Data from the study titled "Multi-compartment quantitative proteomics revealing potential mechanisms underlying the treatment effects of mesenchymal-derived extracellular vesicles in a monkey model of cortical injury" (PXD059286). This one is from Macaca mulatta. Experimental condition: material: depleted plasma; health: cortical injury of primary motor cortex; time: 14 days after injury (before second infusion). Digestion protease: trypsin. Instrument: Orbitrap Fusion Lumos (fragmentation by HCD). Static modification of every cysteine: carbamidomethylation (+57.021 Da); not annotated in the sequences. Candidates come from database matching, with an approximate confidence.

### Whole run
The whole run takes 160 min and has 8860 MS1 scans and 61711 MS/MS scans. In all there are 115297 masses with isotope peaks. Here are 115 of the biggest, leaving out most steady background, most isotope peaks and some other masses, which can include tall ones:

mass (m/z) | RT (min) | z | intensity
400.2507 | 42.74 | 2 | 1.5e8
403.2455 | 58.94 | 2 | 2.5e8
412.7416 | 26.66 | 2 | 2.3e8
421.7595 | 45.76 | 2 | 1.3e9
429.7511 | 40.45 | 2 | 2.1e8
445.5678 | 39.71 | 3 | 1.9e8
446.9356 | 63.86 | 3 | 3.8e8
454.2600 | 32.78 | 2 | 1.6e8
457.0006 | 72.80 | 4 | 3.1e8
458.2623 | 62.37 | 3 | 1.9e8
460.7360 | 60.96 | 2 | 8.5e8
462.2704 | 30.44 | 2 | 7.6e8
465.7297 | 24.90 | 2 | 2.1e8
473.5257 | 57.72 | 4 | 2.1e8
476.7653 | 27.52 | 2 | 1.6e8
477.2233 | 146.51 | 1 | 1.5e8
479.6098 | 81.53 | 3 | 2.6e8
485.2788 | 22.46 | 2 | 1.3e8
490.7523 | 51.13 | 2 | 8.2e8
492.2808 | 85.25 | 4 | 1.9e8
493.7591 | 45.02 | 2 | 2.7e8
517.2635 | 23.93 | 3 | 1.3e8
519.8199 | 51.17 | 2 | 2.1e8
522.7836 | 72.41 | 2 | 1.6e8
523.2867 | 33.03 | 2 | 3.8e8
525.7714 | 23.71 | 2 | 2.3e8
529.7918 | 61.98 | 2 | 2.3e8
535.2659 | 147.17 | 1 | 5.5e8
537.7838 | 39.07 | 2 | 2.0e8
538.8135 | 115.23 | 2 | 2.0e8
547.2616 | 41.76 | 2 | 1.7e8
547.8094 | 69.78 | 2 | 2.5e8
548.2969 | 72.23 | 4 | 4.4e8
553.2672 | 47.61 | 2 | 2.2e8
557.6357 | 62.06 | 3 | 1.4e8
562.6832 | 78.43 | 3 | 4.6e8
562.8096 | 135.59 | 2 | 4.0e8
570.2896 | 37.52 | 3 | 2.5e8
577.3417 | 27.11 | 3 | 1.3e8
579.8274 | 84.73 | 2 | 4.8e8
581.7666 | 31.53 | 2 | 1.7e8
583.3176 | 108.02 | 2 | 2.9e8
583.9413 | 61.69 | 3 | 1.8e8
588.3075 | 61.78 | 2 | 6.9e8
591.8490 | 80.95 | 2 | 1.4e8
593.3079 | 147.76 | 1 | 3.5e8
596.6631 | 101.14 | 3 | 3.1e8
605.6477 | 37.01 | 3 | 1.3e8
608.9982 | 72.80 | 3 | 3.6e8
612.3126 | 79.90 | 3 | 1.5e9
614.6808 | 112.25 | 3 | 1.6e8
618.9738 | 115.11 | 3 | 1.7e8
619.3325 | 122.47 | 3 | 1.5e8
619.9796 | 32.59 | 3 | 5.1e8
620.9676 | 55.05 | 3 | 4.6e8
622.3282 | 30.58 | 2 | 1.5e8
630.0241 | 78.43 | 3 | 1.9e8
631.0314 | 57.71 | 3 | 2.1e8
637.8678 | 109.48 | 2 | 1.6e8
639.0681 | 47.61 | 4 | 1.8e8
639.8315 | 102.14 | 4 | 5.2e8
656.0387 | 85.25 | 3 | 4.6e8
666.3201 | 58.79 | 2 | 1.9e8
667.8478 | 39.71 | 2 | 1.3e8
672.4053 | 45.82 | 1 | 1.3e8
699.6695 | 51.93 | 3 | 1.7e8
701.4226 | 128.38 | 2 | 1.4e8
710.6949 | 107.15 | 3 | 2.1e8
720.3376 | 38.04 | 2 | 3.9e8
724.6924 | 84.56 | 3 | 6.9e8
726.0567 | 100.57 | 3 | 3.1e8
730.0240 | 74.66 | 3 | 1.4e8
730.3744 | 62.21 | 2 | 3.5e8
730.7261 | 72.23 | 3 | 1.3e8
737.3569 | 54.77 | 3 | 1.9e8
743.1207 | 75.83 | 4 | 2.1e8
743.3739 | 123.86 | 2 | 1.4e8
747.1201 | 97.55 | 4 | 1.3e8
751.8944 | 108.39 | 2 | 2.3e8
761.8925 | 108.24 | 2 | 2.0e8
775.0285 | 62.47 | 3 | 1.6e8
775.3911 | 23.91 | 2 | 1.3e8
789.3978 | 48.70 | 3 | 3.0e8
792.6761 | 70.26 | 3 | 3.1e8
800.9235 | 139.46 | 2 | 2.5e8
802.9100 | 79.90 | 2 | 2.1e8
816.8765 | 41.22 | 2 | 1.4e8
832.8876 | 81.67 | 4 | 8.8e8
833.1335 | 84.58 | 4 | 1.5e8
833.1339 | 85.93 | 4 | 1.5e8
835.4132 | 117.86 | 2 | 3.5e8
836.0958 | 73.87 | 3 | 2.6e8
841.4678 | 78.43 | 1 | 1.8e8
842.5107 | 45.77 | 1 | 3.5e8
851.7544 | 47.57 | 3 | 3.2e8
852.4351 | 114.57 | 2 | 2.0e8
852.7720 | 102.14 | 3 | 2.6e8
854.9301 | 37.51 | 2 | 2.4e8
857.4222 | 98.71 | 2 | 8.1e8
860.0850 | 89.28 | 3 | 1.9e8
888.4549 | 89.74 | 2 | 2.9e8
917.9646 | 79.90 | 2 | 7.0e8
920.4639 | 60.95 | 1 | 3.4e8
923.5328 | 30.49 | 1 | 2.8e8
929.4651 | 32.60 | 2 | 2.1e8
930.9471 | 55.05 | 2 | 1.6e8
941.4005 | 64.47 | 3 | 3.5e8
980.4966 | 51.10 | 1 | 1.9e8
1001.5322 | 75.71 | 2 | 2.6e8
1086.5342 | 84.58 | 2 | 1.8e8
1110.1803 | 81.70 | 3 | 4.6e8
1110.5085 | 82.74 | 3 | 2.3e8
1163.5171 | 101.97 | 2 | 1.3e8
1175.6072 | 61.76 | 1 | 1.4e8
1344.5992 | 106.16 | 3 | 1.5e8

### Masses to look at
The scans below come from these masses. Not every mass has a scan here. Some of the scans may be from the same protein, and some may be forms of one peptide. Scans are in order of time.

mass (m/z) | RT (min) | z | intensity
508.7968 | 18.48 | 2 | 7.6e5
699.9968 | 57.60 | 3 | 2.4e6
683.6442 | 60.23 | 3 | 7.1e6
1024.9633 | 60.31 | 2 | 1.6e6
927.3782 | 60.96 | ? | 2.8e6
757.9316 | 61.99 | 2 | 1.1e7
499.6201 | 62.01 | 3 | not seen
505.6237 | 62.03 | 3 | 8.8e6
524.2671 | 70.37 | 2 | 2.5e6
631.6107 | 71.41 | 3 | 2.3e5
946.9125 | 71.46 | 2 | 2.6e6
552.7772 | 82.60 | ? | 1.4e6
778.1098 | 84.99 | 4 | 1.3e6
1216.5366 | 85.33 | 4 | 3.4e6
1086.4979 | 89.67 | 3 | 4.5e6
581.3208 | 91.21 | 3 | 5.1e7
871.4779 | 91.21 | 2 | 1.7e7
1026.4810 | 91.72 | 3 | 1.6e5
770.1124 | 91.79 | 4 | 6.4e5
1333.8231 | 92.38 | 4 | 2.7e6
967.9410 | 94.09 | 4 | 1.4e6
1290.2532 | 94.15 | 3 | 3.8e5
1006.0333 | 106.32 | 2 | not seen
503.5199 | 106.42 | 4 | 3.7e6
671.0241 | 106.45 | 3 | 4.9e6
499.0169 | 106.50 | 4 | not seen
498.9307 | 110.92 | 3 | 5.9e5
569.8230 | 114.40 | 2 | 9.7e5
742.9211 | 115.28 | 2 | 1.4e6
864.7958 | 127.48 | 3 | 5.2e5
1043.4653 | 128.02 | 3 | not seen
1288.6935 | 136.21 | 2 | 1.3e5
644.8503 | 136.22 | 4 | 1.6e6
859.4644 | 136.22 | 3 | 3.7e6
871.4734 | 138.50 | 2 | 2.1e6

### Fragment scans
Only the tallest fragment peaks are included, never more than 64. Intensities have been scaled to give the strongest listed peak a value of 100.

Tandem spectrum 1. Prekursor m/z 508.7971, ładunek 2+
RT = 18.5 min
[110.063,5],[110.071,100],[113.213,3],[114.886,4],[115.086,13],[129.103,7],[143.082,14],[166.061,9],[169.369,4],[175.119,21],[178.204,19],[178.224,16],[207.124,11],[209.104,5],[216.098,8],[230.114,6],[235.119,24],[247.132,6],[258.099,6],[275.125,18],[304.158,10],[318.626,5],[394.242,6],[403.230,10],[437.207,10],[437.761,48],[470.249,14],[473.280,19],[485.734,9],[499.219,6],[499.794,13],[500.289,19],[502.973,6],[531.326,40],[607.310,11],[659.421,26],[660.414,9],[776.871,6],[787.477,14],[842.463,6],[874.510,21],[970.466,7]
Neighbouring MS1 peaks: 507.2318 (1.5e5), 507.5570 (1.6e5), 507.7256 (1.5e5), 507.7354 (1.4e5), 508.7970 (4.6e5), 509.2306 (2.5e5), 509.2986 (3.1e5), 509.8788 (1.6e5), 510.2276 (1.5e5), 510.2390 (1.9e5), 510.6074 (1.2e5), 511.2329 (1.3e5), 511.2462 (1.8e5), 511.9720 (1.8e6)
Candidates, best first:
  RTLDKVER (0.65)
  anything else (0.35)
Annotated peaks:
175.119  y1
304.158  y2
403.230  y3
499.794  prec-H2O 2+
500.289  prec-NH3 2+
531.326  y4
842.463  b7

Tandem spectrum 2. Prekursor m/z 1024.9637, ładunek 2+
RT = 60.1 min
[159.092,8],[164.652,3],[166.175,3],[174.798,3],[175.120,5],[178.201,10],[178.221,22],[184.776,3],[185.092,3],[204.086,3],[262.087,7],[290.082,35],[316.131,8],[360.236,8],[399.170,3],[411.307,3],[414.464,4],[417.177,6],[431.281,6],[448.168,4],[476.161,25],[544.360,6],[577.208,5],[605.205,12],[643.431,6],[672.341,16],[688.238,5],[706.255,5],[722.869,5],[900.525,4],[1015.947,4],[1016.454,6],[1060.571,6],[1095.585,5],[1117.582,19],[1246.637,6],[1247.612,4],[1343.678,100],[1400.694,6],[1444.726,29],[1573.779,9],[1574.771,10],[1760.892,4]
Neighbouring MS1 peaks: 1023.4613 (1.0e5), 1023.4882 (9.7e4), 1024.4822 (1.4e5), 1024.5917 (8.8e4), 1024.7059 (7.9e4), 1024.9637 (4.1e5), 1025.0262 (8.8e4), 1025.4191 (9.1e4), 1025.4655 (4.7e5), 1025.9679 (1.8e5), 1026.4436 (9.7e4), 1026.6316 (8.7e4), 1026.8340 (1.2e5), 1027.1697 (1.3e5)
Candidates, best first:
  CEWETPEGCEQVLAGKR (0.99)
Annotated peaks:
159.092  imm. W
175.120  y1
262.087  a2
290.082  b2
316.131  int. EW
360.236  y3
399.170  int. WET-H2O
417.177  int. WET
431.281  y4
448.168  a3
476.161  b3
544.360  y5
577.208  a4
605.205  b4
643.431  y6
672.341  y12 2+
688.238  b5-H2O
706.255  b5
722.869  y13 2+
900.525  y8
1016.454  prec-NH3 2+
1060.571  y9
1117.582  y10
1246.637  y11
1343.678  y12
1444.726  y13
1573.779  y14
1574.771  y14 isotope

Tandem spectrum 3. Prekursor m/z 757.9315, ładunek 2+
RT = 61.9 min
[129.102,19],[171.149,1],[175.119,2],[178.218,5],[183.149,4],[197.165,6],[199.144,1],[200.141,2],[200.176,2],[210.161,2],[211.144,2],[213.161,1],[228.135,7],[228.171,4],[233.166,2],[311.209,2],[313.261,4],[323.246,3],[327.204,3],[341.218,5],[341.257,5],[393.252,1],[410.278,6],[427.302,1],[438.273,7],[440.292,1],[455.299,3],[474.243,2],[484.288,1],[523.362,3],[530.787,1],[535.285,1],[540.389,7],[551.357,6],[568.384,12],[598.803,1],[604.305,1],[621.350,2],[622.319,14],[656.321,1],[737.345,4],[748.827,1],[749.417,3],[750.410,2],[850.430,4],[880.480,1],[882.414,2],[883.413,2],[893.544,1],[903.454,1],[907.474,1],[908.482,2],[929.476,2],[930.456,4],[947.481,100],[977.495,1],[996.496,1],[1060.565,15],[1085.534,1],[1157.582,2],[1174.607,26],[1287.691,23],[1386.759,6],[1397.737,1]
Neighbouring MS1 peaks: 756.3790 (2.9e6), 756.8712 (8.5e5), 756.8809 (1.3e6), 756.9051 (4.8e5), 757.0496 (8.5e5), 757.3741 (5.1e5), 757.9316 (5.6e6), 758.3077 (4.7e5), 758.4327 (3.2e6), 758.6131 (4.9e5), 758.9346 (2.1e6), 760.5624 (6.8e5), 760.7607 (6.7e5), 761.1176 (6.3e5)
Candidates, best first:
  KVINLPLDSTATSR (0.99)
Annotated peaks:
175.119  y1
200.141  int. IN-CO
200.176  a2
210.161  b2-H2O
211.144  b2-NH3
213.161  int. VI
228.135  int. IN
228.171  b2
313.261  a3
323.246  b3-H2O
327.204  int. VIN
341.218  int. INL
341.257  b3
427.302  a4
438.273  b4-NH3
455.299  b4
474.243  y9 2+
530.787  y10 2+
535.285  y5
540.389  a5
551.357  b5-NH3
568.384  b5
604.305  y6-H2O
622.319  y6
737.345  y7
749.417  prec-NH3 2+
850.430  y8
893.544  b8
929.476  y9-H2O
930.456  y9-NH3
947.481  y9
1060.565  y10
1157.582  y11-NH3
1174.607  y11
1287.691  y12
1386.759  y13

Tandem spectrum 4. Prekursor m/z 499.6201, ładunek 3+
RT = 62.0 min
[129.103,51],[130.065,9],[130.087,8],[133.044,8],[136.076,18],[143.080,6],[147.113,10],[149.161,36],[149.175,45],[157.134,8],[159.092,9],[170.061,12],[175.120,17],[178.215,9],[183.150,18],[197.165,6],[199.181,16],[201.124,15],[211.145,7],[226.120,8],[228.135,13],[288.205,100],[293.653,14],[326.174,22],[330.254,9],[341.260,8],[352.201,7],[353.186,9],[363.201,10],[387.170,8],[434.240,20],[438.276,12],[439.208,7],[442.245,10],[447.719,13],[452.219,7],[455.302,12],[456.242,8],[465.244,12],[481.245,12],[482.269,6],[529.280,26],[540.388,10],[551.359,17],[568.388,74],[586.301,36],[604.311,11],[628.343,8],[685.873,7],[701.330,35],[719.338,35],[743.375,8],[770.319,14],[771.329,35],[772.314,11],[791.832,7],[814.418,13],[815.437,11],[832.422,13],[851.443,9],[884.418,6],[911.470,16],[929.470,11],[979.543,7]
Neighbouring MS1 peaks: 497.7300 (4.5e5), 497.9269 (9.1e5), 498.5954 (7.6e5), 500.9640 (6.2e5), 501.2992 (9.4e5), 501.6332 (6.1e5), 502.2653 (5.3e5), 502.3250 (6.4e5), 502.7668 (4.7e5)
Candidates, best first:
  KVINLPLDS[-18.0106]TATSR (0.45)
  KVINLPLDST[-18.0106]ATSR (0.40)
  anything else (0.15)
The doubt is over which residue is modified.
Annotated peaks (first sequence):
175.120  y1
211.145  b2-NH3
293.653  y6-H2O 2+
326.174  int. PLD
341.260  b3
363.201  y3
434.240  y4
438.276  b4-NH3
455.302  b4
456.242  y9-H2O 2+
465.244  y9 2+
540.388  a5
551.359  b5-NH3
568.388  b5
586.301  y6-H2O
604.311  y6
701.330  y7-H2O
719.338  y7
814.418  y8-H2O
832.422  y8
911.470  y9-H2O
929.470  y9

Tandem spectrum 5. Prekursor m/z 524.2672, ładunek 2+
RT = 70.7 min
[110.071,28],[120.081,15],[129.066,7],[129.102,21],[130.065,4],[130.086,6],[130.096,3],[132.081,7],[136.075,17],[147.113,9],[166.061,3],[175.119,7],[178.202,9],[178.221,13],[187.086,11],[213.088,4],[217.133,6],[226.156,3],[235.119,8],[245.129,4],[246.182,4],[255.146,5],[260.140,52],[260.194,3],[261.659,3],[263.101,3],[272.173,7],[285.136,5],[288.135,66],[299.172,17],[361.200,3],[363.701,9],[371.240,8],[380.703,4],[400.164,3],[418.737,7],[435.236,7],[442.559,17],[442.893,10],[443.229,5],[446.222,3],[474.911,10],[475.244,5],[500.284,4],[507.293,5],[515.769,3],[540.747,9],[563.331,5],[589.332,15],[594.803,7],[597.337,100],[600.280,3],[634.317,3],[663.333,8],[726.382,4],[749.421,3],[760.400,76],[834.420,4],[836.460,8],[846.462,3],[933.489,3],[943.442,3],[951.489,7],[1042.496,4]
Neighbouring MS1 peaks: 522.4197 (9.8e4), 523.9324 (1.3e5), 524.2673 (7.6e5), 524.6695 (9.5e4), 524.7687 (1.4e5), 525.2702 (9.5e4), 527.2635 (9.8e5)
Candidates, best first:
  TWYPEVPR (0.99)
Annotated peaks:
136.075  imm. Y
175.119  y1
255.146  y2-NH3
260.140  a2
272.173  y2
288.135  b2
299.172  y5 2+
371.240  y3
380.703  y6 2+
500.284  y4
597.337  y5
760.400  y6

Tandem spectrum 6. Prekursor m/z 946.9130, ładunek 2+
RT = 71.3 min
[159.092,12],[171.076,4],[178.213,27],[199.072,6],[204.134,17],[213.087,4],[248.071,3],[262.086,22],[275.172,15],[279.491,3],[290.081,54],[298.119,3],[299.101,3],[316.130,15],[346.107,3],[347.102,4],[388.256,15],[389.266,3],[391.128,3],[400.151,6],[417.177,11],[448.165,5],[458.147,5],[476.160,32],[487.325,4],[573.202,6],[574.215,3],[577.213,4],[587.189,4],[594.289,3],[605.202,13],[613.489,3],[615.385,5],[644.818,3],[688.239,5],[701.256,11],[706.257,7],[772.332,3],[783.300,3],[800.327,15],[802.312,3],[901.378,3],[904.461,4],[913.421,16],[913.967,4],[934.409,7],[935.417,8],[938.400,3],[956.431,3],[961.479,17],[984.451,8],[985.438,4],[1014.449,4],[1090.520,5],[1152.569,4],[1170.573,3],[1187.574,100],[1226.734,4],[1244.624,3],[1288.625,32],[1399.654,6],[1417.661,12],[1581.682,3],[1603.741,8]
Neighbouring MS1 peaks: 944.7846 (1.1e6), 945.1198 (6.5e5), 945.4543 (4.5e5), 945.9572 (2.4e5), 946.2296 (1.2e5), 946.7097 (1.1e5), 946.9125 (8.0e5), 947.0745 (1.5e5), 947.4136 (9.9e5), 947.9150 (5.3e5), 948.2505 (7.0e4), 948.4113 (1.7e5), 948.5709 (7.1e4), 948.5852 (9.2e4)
Relative to scan 2, the neutral mass is about 156.10 Da lighter. Shared peaks include scan 2's b2, b3, b4 and b5. Shifted by that mass: scan 2's y3 to 204.134 (y2 here), y4 to 275.172 (y3 here), y5 to 388.256 (y4 here), y6 to 487.325 (y5 here), y9 to 904.461 (y8 here).
Candidates, best first:
  CEWETPEGCEQVLAGK (0.99)
Annotated peaks:
159.092  imm. W
204.134  y2
262.086  a2
275.172  y3
290.081  b2
298.119  int. EW-H2O
316.130  int. EW
347.102  int. EGC
388.256  y4
417.177  int. WET
448.165  a3
458.147  b3-H2O
476.160  b3
487.325  y5
573.202  int. PEGCE
587.189  b4-H2O
594.289  y11 2+
605.202  b4
615.385  y6
644.818  y12 2+
688.239  b5-H2O
701.256  int. PEGCEQ
706.257  b5
904.461  y8
938.400  prec-NH3 2+
961.479  y9
1090.520  y10
1187.574  y11
1288.625  y12
1399.654  y13-H2O
1417.661  y13
1603.741  y14

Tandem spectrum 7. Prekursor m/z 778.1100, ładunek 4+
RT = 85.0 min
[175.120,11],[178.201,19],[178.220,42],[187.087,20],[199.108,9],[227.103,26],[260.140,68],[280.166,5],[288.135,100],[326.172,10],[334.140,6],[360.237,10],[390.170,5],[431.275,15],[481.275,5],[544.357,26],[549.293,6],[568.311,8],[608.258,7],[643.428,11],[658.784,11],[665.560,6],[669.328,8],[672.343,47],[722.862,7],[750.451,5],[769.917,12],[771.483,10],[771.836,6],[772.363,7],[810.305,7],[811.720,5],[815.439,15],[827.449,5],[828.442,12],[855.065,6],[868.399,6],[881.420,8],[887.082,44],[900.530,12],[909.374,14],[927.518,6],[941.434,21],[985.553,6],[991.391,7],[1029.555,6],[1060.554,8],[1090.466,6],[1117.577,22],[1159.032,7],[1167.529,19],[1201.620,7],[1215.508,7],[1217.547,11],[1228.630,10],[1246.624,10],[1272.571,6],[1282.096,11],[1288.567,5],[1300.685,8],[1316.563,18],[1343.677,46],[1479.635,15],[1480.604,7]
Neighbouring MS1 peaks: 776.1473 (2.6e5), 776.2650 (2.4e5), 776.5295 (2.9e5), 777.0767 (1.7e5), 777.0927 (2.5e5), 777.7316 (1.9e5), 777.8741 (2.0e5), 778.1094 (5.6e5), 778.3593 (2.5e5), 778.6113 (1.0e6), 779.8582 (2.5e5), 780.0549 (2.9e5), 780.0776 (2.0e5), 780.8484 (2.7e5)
Against scan 2, this peptide measures about 1060.50 Da heavier. Shared peaks include scan 2's y6, y8, y9, y10, y11, y12, y12 2+ and y13 2+.
Candidates, best first:
  TWYPEVPRCEW[+31.9898]ETPEGCEQVLAGKR (0.80)
  anything else (0.20)
Annotated peaks:
175.120  y1
199.108  int. TP
227.103  int. PE
260.140  a2
288.135  b2
326.172  int. PEV
360.237  y3
390.170  int. YPE
431.275  y4
544.357  y5
643.428  y6
665.560  y22 4+
672.343  y12 2+
722.862  y13 2+
771.483  y7
811.720  y20 3+
887.082  y22 3+
900.530  y8
941.434  y23 3+
1060.554  y9
1117.577  y10
1159.032  y19-NH3 2+
1167.529  y19 2+
1246.624  y11
1343.677  y12

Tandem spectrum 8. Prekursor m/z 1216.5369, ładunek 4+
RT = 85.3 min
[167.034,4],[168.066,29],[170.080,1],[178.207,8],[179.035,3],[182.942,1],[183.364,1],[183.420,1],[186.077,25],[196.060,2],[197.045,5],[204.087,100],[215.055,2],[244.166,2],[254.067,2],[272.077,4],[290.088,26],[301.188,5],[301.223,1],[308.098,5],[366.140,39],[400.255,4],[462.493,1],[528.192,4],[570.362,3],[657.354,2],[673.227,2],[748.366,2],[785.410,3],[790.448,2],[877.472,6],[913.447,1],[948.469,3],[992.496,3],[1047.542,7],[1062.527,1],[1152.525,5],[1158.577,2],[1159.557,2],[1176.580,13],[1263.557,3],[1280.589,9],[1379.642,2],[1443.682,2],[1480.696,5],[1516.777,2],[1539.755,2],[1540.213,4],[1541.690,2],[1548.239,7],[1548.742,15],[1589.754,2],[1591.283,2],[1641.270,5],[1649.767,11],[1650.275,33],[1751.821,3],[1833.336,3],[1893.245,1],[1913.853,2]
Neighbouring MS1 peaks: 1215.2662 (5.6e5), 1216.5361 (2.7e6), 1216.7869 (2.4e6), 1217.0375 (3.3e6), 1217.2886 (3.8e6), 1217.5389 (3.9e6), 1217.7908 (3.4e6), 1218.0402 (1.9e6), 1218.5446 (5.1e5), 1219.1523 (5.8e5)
Candidates, best first:
  LSVDKNQYVEPEN[+1767.6191]VTVQCDSGYGIVGPK (0.90)
Annotated peaks:
168.066  HexNAc-2H2O
186.077  HexNAc-H2O
204.087  HexNAc
244.166  y2
290.088  NeuGc-H2O
301.188  y3
308.098  NeuGc
366.140  HexHexNAc
400.255  y4
528.192  Hex2HexNAc
570.362  y6
657.354  b6
785.410  b7
790.448  y8
877.472  y9
948.469  b8
992.496  y10
1047.542  b9
1152.525  y11
1158.577  b10-H2O
1159.557  b10-NH3
1176.580  b10
1263.557  b22 2+
1280.589  y12
1379.642  y13
1480.696  y14
1548.239  Y0 2+
1548.742  Y0 2+ isotope
1649.767  Y1 2+
1650.275  Y1 2+ isotope

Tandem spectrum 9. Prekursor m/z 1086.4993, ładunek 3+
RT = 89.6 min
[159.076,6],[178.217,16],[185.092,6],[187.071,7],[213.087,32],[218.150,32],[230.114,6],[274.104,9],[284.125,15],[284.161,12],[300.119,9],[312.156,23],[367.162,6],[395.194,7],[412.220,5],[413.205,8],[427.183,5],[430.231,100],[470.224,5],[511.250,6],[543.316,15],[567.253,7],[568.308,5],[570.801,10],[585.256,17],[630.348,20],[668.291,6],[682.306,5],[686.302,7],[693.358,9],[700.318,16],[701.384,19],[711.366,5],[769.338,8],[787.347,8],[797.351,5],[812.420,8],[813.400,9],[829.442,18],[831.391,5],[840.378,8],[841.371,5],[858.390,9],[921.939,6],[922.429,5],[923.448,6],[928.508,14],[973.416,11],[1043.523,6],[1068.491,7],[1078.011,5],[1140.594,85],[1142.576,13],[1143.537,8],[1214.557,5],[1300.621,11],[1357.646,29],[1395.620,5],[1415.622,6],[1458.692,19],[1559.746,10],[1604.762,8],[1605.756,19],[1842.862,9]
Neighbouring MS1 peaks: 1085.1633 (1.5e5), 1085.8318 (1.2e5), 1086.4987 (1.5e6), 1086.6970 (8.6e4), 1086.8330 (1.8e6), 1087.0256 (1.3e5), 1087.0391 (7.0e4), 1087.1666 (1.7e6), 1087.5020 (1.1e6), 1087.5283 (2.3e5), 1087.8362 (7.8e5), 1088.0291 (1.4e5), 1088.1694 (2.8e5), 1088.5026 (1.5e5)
Candidates, best first:
  DASPDVTTADIGANSPDATTGCPDVQASLPDAK (0.99)
Annotated peaks:
159.076  a2
185.092  int. SP
187.071  b2
213.087  int. PD
218.150  y2
274.104  b3
284.125  int. PDA
300.119  int. SPD
312.156  int. PDV
412.220  y4-H2O
413.205  y4-NH3
430.231  y4
511.250  int. PDVQA
543.316  y5
570.801  y11 2+
585.256  b6
630.348  y6
668.291  b7-H2O
686.302  b7
701.384  y7
769.338  b8-H2O
787.347  b8
812.420  y8-NH3
829.442  y8
840.378  b9-H2O
858.390  b9
921.939  y18 2+
928.508  y9
973.416  b10
1068.491  b11-H2O
1140.594  y11
1214.557  b13
1300.621  y12
1357.646  y13
1415.622  b15
1458.692  y14
1559.746  y15
1842.862  y18

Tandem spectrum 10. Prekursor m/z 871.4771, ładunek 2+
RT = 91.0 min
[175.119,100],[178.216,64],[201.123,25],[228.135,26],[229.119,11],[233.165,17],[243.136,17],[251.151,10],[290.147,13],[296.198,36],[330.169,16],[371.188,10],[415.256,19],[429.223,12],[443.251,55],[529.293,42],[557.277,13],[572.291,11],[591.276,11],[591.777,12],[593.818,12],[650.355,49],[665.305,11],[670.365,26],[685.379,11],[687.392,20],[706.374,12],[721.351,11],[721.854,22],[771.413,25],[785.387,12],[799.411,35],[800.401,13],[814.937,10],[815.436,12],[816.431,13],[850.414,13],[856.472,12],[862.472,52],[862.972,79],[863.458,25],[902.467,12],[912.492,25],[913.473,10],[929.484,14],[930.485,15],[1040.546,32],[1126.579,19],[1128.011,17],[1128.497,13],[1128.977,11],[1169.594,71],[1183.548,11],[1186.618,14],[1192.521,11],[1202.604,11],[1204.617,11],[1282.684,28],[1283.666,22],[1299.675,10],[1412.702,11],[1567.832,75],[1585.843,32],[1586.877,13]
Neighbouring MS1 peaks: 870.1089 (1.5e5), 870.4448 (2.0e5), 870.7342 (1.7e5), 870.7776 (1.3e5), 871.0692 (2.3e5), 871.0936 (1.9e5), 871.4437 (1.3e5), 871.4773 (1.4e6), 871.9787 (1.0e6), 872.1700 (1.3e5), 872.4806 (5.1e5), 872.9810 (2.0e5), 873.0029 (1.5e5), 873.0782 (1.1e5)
Candidates, best first:
  LSLEIEQLELQRDR (0.99)
Annotated peaks:
175.119  y1
201.123  b2
243.136  int. LE
290.147  y2
296.198  b3-H2O
330.169  int. SLE
415.256  a4
429.223  y3-NH3
443.251  b4
529.293  y8 2+
557.277  y4-NH3
593.818  y9 2+
650.355  y10 2+
670.365  y5-NH3
685.379  b6
687.392  y5
771.413  y12 2+
799.411  y6-NH3
814.937  y13 2+
815.436  y13 2+ isotope
816.431  y6
862.472  prec-H2O 2+
862.972  prec-NH3 2+
912.492  y7-NH3
1040.546  y8-NH3
1169.594  y9-NH3
1186.618  y9
1282.684  y10-NH3
1567.832  b13

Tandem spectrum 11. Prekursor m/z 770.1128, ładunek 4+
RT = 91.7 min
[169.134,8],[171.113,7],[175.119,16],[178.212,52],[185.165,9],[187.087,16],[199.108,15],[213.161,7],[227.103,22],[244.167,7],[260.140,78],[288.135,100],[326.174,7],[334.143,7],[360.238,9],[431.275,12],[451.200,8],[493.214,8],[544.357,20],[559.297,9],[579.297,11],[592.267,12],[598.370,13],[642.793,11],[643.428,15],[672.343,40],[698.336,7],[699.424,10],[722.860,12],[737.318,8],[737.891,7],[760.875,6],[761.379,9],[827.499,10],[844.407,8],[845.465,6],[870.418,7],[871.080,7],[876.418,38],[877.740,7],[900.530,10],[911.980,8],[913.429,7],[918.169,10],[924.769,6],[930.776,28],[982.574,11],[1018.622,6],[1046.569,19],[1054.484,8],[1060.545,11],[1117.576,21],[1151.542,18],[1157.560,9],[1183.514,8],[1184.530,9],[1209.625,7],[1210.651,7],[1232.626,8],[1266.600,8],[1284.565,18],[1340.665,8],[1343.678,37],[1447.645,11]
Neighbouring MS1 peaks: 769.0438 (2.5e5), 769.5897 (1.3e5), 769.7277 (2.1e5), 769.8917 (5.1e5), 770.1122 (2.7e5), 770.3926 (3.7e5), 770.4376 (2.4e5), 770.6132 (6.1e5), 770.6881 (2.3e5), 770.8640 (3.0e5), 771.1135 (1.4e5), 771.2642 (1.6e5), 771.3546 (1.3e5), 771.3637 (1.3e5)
Compared with scan 2, the neutral mass is about 1028.51 Da heavier. Recurring here: scan 2's y4, y5, y6, y8, y10, y12, y12 2+ and y13 2+.
Candidates, best first:
  TWYPEVPRCEWETPEGCEQVLAGKR (0.99)
Annotated peaks:
171.113  int. TP-CO
175.119  y1
185.165  int. VL-CO
199.108  int. TP
213.161  int. VL
227.103  int. PE
260.140  a2
288.135  b2
326.174  int. PEV
360.238  y3
431.275  y4
451.200  b3
544.357  y5
559.297  y10 2+
643.428  y6
672.343  y12 2+
698.336  y23 4+
722.860  y13 2+
876.418  y22 3+
900.530  y8
930.776  y23 3+
1117.576  y10
1151.542  y19 2+
1343.678  y12

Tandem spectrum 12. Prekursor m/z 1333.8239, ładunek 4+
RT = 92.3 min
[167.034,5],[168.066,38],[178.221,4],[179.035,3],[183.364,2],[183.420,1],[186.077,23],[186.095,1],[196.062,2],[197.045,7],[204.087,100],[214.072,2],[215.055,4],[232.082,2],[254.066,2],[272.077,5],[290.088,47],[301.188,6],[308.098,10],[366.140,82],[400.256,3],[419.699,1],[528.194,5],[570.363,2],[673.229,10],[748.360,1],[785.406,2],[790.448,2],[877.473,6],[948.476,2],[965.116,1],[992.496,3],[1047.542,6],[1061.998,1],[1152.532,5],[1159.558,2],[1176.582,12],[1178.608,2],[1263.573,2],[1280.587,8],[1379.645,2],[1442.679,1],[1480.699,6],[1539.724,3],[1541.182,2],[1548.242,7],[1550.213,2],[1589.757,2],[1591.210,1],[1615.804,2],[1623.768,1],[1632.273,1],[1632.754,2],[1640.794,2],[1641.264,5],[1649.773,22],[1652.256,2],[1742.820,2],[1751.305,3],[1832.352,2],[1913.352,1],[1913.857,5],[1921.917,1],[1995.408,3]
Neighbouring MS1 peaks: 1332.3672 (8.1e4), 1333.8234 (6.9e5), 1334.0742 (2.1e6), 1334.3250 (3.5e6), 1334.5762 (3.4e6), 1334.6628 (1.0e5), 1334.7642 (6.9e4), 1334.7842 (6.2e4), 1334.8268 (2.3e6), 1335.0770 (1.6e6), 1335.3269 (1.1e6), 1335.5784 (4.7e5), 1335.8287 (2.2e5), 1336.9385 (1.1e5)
Candidates, best first:
  LSVDKNQYVEPEN[+2236.7623]VTVQCDSGYGIVGPK (0.90)
Annotated peaks:
168.066  HexNAc-2H2O
186.077  HexNAc-H2O
204.087  HexNAc
290.088  NeuGc-H2O
301.188  y3
308.098  NeuGc
366.140  HexHexNAc
400.256  y4
528.194  Hex2HexNAc
570.363  y6
785.406  b7
790.448  y8
877.473  y9
948.476  b8
992.496  y10
1047.542  b9
1152.532  y11
1159.558  b10-NH3
1176.582  b10
1263.573  b22 2+
1280.587  y12
1379.645  y13
1480.699  y14
1548.242  Y0 2+
1615.804  b14
1649.773  Y1 2+
1751.305  Y2 2+
1832.352  Y3 2+
1913.352  Y4 2+
1913.857  Y4 2+ isotope

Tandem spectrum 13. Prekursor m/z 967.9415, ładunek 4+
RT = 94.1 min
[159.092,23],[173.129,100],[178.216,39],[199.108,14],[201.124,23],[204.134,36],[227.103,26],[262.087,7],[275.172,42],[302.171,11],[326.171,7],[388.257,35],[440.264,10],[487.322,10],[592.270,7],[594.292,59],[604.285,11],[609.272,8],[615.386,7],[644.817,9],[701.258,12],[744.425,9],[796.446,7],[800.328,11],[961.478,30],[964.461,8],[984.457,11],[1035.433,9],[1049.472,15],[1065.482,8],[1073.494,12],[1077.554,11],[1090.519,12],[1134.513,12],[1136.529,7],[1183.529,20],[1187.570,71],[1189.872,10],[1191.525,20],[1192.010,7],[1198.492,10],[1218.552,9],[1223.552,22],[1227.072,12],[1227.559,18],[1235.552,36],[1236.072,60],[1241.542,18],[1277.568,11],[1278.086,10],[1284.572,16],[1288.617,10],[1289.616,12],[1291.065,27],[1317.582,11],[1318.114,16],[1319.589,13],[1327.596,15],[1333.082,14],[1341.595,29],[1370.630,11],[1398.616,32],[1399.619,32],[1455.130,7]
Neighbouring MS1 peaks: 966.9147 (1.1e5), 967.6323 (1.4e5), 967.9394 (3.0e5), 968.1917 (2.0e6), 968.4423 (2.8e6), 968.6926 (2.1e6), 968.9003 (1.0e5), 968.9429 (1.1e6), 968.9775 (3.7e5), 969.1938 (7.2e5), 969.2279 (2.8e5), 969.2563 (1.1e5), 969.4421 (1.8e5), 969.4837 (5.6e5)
Against scan 6, this peptide measures about 1975.93 Da heavier. The peaks in common include scan 6's y5, y6, y9, y10, y11, y11 2+, y12 and y12 2+.
Candidates, best first:
  SITCSENRTWYPEVPRCEWETPEGCEQVLAGK (0.99)
Annotated peaks:
159.092  imm. W
173.129  a2
199.108  int. TP
201.124  b2
204.134  y2
227.103  int. PE
262.087  int. TC
275.172  y3
302.171  b3
326.171  int. PEV
388.257  y4
487.322  y5
594.292  y11 2+
609.272  b10-H2O 2+
615.386  y6
644.817  y12 2+
701.258  int. PEGCEQ
744.425  y7
961.478  y9
1049.472  b9
1073.494  y18 2+
1090.519  y10
1136.529  y28 3+
1187.570  y11
1189.872  y29 3+
1223.552  y30 3+
1227.072  y21-H2O 2+
1227.559  y21-NH3 2+
1235.552  b10
1236.072  y21 2+
1241.542  b31 3+
1288.617  y12
1289.616  y12 isotope
1291.065  b20 2+
1333.082  b21-NH3 2+
1341.595  b21 2+
1398.616  b11
1399.619  b11 isotope

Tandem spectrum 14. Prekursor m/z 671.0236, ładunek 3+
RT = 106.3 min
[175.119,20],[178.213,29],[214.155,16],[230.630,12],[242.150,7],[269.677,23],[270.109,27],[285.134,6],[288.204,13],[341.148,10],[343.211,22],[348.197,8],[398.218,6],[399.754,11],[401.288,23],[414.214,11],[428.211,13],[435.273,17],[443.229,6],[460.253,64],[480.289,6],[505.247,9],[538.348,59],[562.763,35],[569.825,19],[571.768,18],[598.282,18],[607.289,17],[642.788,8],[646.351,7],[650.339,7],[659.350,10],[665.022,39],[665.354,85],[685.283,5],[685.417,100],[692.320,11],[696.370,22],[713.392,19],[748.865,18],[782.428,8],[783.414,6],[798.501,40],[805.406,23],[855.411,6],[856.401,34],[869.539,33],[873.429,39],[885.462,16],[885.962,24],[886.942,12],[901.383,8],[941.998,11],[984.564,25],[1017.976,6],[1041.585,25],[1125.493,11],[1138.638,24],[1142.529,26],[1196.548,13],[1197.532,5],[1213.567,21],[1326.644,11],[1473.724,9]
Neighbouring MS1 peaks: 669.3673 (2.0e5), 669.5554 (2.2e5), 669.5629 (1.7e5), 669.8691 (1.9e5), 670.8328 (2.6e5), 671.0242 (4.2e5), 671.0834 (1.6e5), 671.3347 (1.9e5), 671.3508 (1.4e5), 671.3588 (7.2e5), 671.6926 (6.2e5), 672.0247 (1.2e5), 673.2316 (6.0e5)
Candidates, best first:
  QLVRTDCPGDALFHLLR (0.99)
Annotated peaks:
175.119  y1
214.155  a2
242.150  b2
269.677  y4 2+
270.109  int. PGD
285.134  int. FH
288.204  y2
341.148  int. PGDA
343.211  y5 2+
348.197  b6-H2O 2+
398.218  int. LFH
399.754  y6 2+
401.288  y3
428.211  b7-H2O 2+
435.273  y7 2+
505.247  b9-H2O 2+
538.348  y4
562.763  b10-H2O 2+
569.825  y10 2+
571.768  b10 2+
598.282  b11-H2O 2+
607.289  b11 2+
665.022  prec-H2O 3+
665.354  prec-NH3 3+
685.417  y5
696.370  b6-NH3
713.392  b6
748.865  y13-H2O 2+
798.501  y6
855.411  b7-H2O
856.401  b7-NH3
869.539  y7
873.429  b7
885.462  y15 2+
885.962  y15 2+ isotope
941.998  y16 2+
984.564  y8
1041.585  y9
1125.493  b10-NH3
1138.638  y10
1142.529  b10
1196.548  b11-NH3
1213.567  b11
1326.644  b12
1473.724  b13

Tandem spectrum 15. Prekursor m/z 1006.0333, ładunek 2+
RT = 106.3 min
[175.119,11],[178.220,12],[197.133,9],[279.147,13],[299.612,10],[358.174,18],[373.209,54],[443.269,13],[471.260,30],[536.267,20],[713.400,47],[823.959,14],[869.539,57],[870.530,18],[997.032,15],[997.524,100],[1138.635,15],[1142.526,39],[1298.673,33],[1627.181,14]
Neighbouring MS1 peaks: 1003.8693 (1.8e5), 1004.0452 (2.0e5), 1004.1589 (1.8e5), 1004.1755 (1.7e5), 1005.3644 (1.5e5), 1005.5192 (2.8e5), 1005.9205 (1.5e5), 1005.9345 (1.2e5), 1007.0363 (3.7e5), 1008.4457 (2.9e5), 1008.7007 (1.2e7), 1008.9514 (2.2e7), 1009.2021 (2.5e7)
Same neutral mass as scan 14, in a different charge state and at about the same time. Shared peaks include scan 14's b6, b10, y1, y7 and y10.
Candidates, best first:
  QLVRTDCPGDALFHLLR (0.90)
Annotated peaks:
175.119  y1
713.400  b6
869.539  y7
997.032  prec-H2O 2+
997.524  prec-NH3 2+
1138.635  y10
1142.526  b10
1298.673  y11

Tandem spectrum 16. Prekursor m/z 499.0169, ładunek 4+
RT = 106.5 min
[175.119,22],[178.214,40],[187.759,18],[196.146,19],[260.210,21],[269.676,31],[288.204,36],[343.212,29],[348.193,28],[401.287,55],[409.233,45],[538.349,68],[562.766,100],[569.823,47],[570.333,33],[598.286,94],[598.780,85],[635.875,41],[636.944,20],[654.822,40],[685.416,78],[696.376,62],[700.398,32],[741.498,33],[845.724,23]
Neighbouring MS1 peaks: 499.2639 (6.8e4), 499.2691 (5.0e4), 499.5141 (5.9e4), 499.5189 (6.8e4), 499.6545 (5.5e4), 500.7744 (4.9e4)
Candidates, best first:
  QLVRTD[-18.0106]CPGDALFHLLR (0.50)
  QLVRT[-18.0106]DCPGDALFHLLR (0.35)
  anything else (0.15)
The doubt is over which residue is modified.
Annotated peaks (first sequence):
175.119  y1
269.676  y4 2+
288.204  y2
343.212  y5 2+
348.193  b6 2+
401.287  y3
538.349  y4
562.766  b10 2+
569.823  y10 2+
598.286  b11 2+
654.822  b12 2+
685.416  y5

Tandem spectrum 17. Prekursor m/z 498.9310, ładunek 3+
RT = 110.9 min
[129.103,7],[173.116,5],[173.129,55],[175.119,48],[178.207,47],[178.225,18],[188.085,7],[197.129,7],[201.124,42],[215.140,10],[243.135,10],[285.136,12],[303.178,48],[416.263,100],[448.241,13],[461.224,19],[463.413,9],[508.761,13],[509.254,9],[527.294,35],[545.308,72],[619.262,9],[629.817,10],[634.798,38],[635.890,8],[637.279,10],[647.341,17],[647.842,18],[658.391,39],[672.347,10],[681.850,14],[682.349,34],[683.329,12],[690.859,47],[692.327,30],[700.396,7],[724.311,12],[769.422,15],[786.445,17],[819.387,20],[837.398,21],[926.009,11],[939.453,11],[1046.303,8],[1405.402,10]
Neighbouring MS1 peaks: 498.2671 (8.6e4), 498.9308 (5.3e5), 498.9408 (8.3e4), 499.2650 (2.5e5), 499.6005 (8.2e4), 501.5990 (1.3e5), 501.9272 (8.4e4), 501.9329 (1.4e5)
Compared with scan 10, the neutral mass is about 247.17 Da lighter. Shared peaks include scan 10's b2 and y1. Moved by the same mass, divided by the ion's charge: scan 10's y9 to 939.453 (y7 here), y12 2+ to 647.842 (y10 2+ here).
Candidates, best first:
  LSLEIEQLELQR, carrying an aluminium ion in place of three protons (+23.958 Da) at an undetermined site (0.90)
Annotated peaks:
173.129  a2
175.119  y1
201.124  b2
215.140  int. LE-CO
243.135  int. LE
303.178  y2
416.263  y3
461.224  y7-H2O 2+
527.294  y4-H2O
545.308  y4
647.842  y10 2+
658.391  y5
682.349  y11-H2O 2+
769.422  y6-NH3
786.445  y6
819.387  b7-H2O
837.398  b7
939.453  y7

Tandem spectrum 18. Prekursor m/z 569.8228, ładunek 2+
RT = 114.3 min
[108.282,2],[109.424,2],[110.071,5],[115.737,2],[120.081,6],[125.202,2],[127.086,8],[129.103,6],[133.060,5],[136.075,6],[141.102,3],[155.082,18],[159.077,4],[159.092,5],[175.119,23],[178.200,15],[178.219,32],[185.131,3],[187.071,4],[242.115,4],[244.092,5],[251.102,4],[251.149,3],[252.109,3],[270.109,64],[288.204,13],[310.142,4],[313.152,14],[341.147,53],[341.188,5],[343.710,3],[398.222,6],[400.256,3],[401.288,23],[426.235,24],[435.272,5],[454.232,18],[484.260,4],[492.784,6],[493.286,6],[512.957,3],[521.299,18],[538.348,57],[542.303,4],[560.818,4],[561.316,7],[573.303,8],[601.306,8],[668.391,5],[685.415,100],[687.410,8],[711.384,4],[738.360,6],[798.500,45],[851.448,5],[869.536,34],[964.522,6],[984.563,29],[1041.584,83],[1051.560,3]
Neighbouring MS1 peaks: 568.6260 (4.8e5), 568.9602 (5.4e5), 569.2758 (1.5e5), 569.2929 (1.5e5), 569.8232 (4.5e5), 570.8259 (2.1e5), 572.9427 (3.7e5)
Compared with scan 14, this peptide measures about 872.42 Da lighter. Shared peaks include scan 14's y3, y4, y5, y6, y7, y7 2+, y8 and y9. Shifted by that mass: that scan's b10 to 270.109 (b3 here), b11 to 341.147 (b4 here), b12 to 454.232 (b5 here).
Candidates, best first:
  PGDALFHLLR (0.99)
Annotated peaks:
110.071  imm. H
120.081  imm. F
127.086  a2
155.082  b2
159.077  int. DA-CO
175.119  y1
187.071  int. DA
242.115  a3
244.092  int. GDA
251.149  int. HL
270.109  b3
288.204  y2
313.152  a4
341.147  b4
398.222  int. LFH
401.288  y3
426.235  a5
435.272  y7 2+
454.232  b5
492.784  y8 2+
493.286  y8 2+ isotope
521.299  y9 2+
538.348  y4
560.818  prec-H2O 2+
668.391  y5-NH3
685.415  y5
738.360  b7
798.500  y6
851.448  b8
869.536  y7
964.522  b9
984.563  y8
1041.584  y9

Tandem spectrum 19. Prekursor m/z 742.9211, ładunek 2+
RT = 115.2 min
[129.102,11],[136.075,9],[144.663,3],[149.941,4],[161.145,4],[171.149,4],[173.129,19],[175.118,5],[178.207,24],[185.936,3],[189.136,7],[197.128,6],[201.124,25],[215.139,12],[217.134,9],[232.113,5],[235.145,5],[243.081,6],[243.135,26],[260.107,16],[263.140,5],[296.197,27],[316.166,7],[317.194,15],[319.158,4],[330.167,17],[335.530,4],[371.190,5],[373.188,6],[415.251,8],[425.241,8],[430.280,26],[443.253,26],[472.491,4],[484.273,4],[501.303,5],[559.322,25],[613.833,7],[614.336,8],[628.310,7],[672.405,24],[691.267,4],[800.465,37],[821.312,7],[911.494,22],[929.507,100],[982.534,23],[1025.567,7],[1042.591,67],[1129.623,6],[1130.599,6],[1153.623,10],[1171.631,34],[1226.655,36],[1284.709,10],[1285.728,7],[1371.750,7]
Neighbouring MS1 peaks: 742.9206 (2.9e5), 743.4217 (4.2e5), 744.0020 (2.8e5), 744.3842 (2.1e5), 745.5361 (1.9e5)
Compared with scan 10, this peptide measures about 257.11 Da lighter. Recurring here: that scan's b2 and b4. Moved by the same mass: that scan's y5 to 430.280 (y3 here), y6 to 559.322 (y4 here), y9 to 929.507 (y7 here).
Candidates, best first:
  LSLEIEQLELQR[+14.0157] (0.90)
Annotated peaks:
173.129  a2
189.136  y1
201.124  b2
215.139  int. LE-CO
243.135  int. LE
296.197  b3-H2O
317.194  y2
330.167  int. SLE
425.241  b4-H2O
430.280  y3
443.253  b4
559.322  y4
672.405  y5
800.465  y6
911.494  y7-H2O
929.507  y7
1025.567  y8-NH3
1042.591  y8
1153.623  y9-H2O
1171.631  y9
1284.709  y10
1371.750  y11

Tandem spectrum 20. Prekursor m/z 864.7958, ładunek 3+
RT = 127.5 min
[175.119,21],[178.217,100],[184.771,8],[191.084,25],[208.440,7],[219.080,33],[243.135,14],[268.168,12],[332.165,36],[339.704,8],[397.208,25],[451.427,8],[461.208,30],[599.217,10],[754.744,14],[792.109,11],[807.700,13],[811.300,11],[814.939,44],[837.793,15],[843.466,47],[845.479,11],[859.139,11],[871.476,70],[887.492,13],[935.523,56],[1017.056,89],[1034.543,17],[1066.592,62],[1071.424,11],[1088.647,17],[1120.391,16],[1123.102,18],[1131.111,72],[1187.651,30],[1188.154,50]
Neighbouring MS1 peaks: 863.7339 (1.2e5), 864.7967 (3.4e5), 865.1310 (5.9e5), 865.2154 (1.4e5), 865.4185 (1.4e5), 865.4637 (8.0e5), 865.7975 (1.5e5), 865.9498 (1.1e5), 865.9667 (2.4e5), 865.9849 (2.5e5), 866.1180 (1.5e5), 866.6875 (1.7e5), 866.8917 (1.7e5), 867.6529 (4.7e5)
Candidates, best first:
  M[+15.9949]ALEVYKLSLEIEQLELQRDR (0.90)
Annotated peaks:
175.119  y1
191.084  a2
219.080  b2
243.135  int. LE
332.165  b3
397.208  b4-CH4SO
461.208  b4
792.109  y19 3+
814.939  y13 2+
843.466  prec-CH4SO 3+
871.476  y14 2+
935.523  y15 2+
1017.056  y16 2+
1066.592  y17 2+
1131.111  y18 2+
1187.651  y19 2+
1188.154  y19 2+ isotope

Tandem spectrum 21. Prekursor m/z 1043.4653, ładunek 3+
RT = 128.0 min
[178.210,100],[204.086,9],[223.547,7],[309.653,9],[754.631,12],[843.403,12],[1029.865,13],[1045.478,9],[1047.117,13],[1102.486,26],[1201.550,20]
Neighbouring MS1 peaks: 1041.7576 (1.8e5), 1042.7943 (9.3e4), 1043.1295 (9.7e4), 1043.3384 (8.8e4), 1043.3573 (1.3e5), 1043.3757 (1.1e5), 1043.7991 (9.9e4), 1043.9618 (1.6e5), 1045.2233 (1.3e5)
Candidates, best first:
  YHQDTQGWEDIGYSFVVGSDGYVYEGR picked at isotope +1 (0.60)
  anything else (0.40)
Annotated peaks:
843.403  y7
1045.478  y9
1102.486  y10
1201.550  y11

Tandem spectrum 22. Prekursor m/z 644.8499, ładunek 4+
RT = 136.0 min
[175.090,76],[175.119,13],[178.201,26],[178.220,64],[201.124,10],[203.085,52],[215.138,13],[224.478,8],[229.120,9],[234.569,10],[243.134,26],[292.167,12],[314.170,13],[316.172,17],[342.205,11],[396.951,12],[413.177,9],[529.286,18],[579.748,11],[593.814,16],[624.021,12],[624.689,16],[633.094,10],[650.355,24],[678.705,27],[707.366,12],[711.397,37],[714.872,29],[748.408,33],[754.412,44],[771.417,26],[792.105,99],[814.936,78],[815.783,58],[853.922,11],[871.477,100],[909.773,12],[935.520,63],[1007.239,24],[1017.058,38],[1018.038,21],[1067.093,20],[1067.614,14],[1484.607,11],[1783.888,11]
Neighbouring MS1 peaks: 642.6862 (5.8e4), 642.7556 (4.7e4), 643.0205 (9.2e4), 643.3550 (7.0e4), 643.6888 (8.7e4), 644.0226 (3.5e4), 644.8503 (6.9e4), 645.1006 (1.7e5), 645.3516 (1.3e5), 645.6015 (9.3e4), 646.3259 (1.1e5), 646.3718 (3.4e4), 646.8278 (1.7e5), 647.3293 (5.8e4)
Relative to scan 20, this peptide measures about 16.00 Da lighter. The peaks in common include that scan's y1, y13 2+, y14 2+, y15 2+, y16 2+ and y19 3+. Moved by the same mass: that scan's b2 to 203.085, b3 to 316.172.
Candidates, best first:
  MALEVYKLSLEIEQLELQRDR (0.99)
Annotated peaks:
175.090  a2
175.119  y1
201.124  int. LS
203.085  b2
215.138  int. LE-CO
229.120  int. EV
243.134  int. LE
292.167  int. YK
314.170  int. ALE
316.172  b3
342.205  int. LEV
529.286  y8 2+
593.814  y9 2+
624.021  y15 3+
650.355  y10 2+
711.397  y17 3+
714.872  y11 2+
754.412  y18 3+
771.417  y12 2+
792.105  y19 3+
814.936  y13 2+
815.783  y20 3+
871.477  y14 2+
935.520  y15 2+
1017.058  y16 2+

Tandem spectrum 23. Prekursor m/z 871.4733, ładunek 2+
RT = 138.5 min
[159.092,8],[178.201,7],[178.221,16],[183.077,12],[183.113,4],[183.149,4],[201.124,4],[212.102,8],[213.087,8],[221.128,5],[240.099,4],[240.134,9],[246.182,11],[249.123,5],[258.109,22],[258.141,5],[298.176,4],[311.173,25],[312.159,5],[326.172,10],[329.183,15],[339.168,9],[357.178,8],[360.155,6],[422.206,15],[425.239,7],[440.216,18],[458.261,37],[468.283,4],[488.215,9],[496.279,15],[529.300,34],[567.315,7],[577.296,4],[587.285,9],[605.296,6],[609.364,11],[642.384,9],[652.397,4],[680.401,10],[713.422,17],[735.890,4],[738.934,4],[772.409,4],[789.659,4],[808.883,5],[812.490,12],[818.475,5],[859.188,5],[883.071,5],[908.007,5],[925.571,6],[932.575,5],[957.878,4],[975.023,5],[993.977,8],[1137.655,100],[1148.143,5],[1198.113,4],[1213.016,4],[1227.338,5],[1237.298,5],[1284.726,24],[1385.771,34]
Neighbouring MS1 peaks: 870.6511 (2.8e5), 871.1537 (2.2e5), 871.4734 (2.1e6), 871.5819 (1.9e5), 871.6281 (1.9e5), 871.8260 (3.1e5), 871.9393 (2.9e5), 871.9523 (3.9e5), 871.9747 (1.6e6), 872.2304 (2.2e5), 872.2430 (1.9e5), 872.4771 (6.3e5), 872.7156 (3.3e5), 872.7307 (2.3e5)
Candidates, best first:
  EAGVTFPDIVAIAPDVK (0.99)
Annotated peaks:
183.077  b2-H2O
183.113  int. VT-H2O
201.124  int. VT
213.087  int. PD
221.128  int. TF-CO
240.099  b3-H2O
246.182  y2
249.123  int. TF
258.109  b3
312.159  int. PDV
326.172  int. PDI
329.183  a4
339.168  b4-H2O
357.178  b4
360.155  int. FPD
425.239  int. PDIV
440.216  b5-H2O
458.261  y4
496.279  int. PDIVA
529.300  y5
577.296  a6
587.285  b6-H2O
605.296  b6
609.364  int. PDIVAI
642.384  y6
713.422  y7
812.490  y8
925.571  y9
1137.655  y11
1284.726  y12
1385.771  y13

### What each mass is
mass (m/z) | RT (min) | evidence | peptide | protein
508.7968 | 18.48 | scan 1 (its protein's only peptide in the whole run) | RTLDKVER (uncertain) | CROCC, if the peptide is right (rests on one peptide)
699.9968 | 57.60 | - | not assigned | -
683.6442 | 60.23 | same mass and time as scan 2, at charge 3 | CEWETPEGCEQVLAGKR | C4b-binding protein alpha chain (G7MEQ0)
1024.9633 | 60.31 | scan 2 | CEWETPEGCEQVLAGKR | C4b-binding protein alpha chain (G7MEQ0)
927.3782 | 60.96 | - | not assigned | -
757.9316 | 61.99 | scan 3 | KVINLPLDSTATSR | PGLYRP2
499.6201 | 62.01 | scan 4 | KVINLPLDS[-18.0106]TATSR (site uncertain) | PGLYRP2
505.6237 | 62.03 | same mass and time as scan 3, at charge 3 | KVINLPLDSTATSR | PGLYRP2
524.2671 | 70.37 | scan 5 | TWYPEVPR | C4b-binding protein alpha chain (G7MEQ0)
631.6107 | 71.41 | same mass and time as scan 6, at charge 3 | CEWETPEGCEQVLAGK | C4b-binding protein alpha chain (G7MEQ0)
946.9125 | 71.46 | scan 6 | CEWETPEGCEQVLAGK | C4b-binding protein alpha chain (G7MEQ0)
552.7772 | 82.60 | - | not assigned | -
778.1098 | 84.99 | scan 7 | TWYPEVPRCEW[+31.9898]ETPEGCEQVLAGKR (uncertain) | C4b-binding protein alpha chain (G7MEQ0), if the peptide is right
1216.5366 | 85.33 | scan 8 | LSVDKNQYVEPEN[+1767.6191]VTVQCDSGYGIVGPK | C4b-binding protein alpha chain (G7MEQ0)
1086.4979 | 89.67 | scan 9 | DASPDVTTADIGANSPDATTGCPDVQASLPDAK | PGLYRP2
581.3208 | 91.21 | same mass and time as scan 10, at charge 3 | LSLEIEQLELQRDR | C4b-binding protein alpha chain (G7MEQ0)
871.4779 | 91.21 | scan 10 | LSLEIEQLELQRDR | C4b-binding protein alpha chain (G7MEQ0)
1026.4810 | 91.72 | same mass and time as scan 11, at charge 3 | TWYPEVPRCEWETPEGCEQVLAGKR | C4b-binding protein alpha chain (G7MEQ0)
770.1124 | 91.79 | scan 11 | TWYPEVPRCEWETPEGCEQVLAGKR | C4b-binding protein alpha chain (G7MEQ0)
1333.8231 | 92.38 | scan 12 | LSVDKNQYVEPEN[+2236.7623]VTVQCDSGYGIVGPK | C4b-binding protein alpha chain (G7MEQ0)
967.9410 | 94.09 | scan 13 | SITCSENRTWYPEVPRCEWETPEGCEQVLAGK | C4b-binding protein alpha chain (G7MEQ0)
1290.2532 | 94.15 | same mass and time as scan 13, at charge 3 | SITCSENRTWYPEVPRCEWETPEGCEQVLAGK | C4b-binding protein alpha chain (G7MEQ0)
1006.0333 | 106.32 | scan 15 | QLVRTDCPGDALFHLLR | PGLYRP2
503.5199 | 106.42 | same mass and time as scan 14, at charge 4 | QLVRTDCPGDALFHLLR | PGLYRP2
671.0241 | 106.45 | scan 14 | QLVRTDCPGDALFHLLR | PGLYRP2
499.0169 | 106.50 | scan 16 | QLVRTD[-18.0106]CPGDALFHLLR (site uncertain) | PGLYRP2
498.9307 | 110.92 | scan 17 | LSLEIEQLELQR and an aluminium ion in place of three protons (+23.958 Da), position not fixed by the fragments | C4b-binding protein alpha chain (G7MEQ0)
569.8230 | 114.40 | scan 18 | PGDALFHLLR | PGLYRP2
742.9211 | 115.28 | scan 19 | LSLEIEQLELQR[+14.0157] | C4b-binding protein alpha chain (G7MEQ0)
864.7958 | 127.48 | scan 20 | M[+15.9949]ALEVYKLSLEIEQLELQRDR | C4b-binding protein alpha chain (G7MEQ0)
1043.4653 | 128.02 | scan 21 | YHQDTQGWEDIGYSFVVGSDGYVYEGR picked at isotope +1 (uncertain) | PGLYRP2, if the peptide is right
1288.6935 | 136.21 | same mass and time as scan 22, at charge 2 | MALEVYKLSLEIEQLELQRDR | C4b-binding protein alpha chain (G7MEQ0)
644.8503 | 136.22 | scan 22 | MALEVYKLSLEIEQLELQRDR | C4b-binding protein alpha chain (G7MEQ0)
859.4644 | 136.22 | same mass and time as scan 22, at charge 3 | MALEVYKLSLEIEQLELQRDR | C4b-binding protein alpha chain (G7MEQ0)
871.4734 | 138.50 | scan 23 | EAGVTFPDIVAIAPDVK | PGLYRP2

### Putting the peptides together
- Scans 2, 5, 6, 8, 10, 11, 12, 13, 17, 19, 20 and 22: 9 peptides of C4b-binding protein alpha chain (EGK_01711, G7MEQ0). These scans cover residues 567-627 and 640-660 of its 670 residues. Scan 7 may belong here too.
- Scans 3, 4, 9, 14, 15, 16, 18 and 23: 5 peptides of Peptidoglycan recognition protein 2 (PGLYRP2, F6YYJ9). These scans cover residues 136-166, 175-207 and 524-540 of its 576 residues. Scan 21 may belong here too.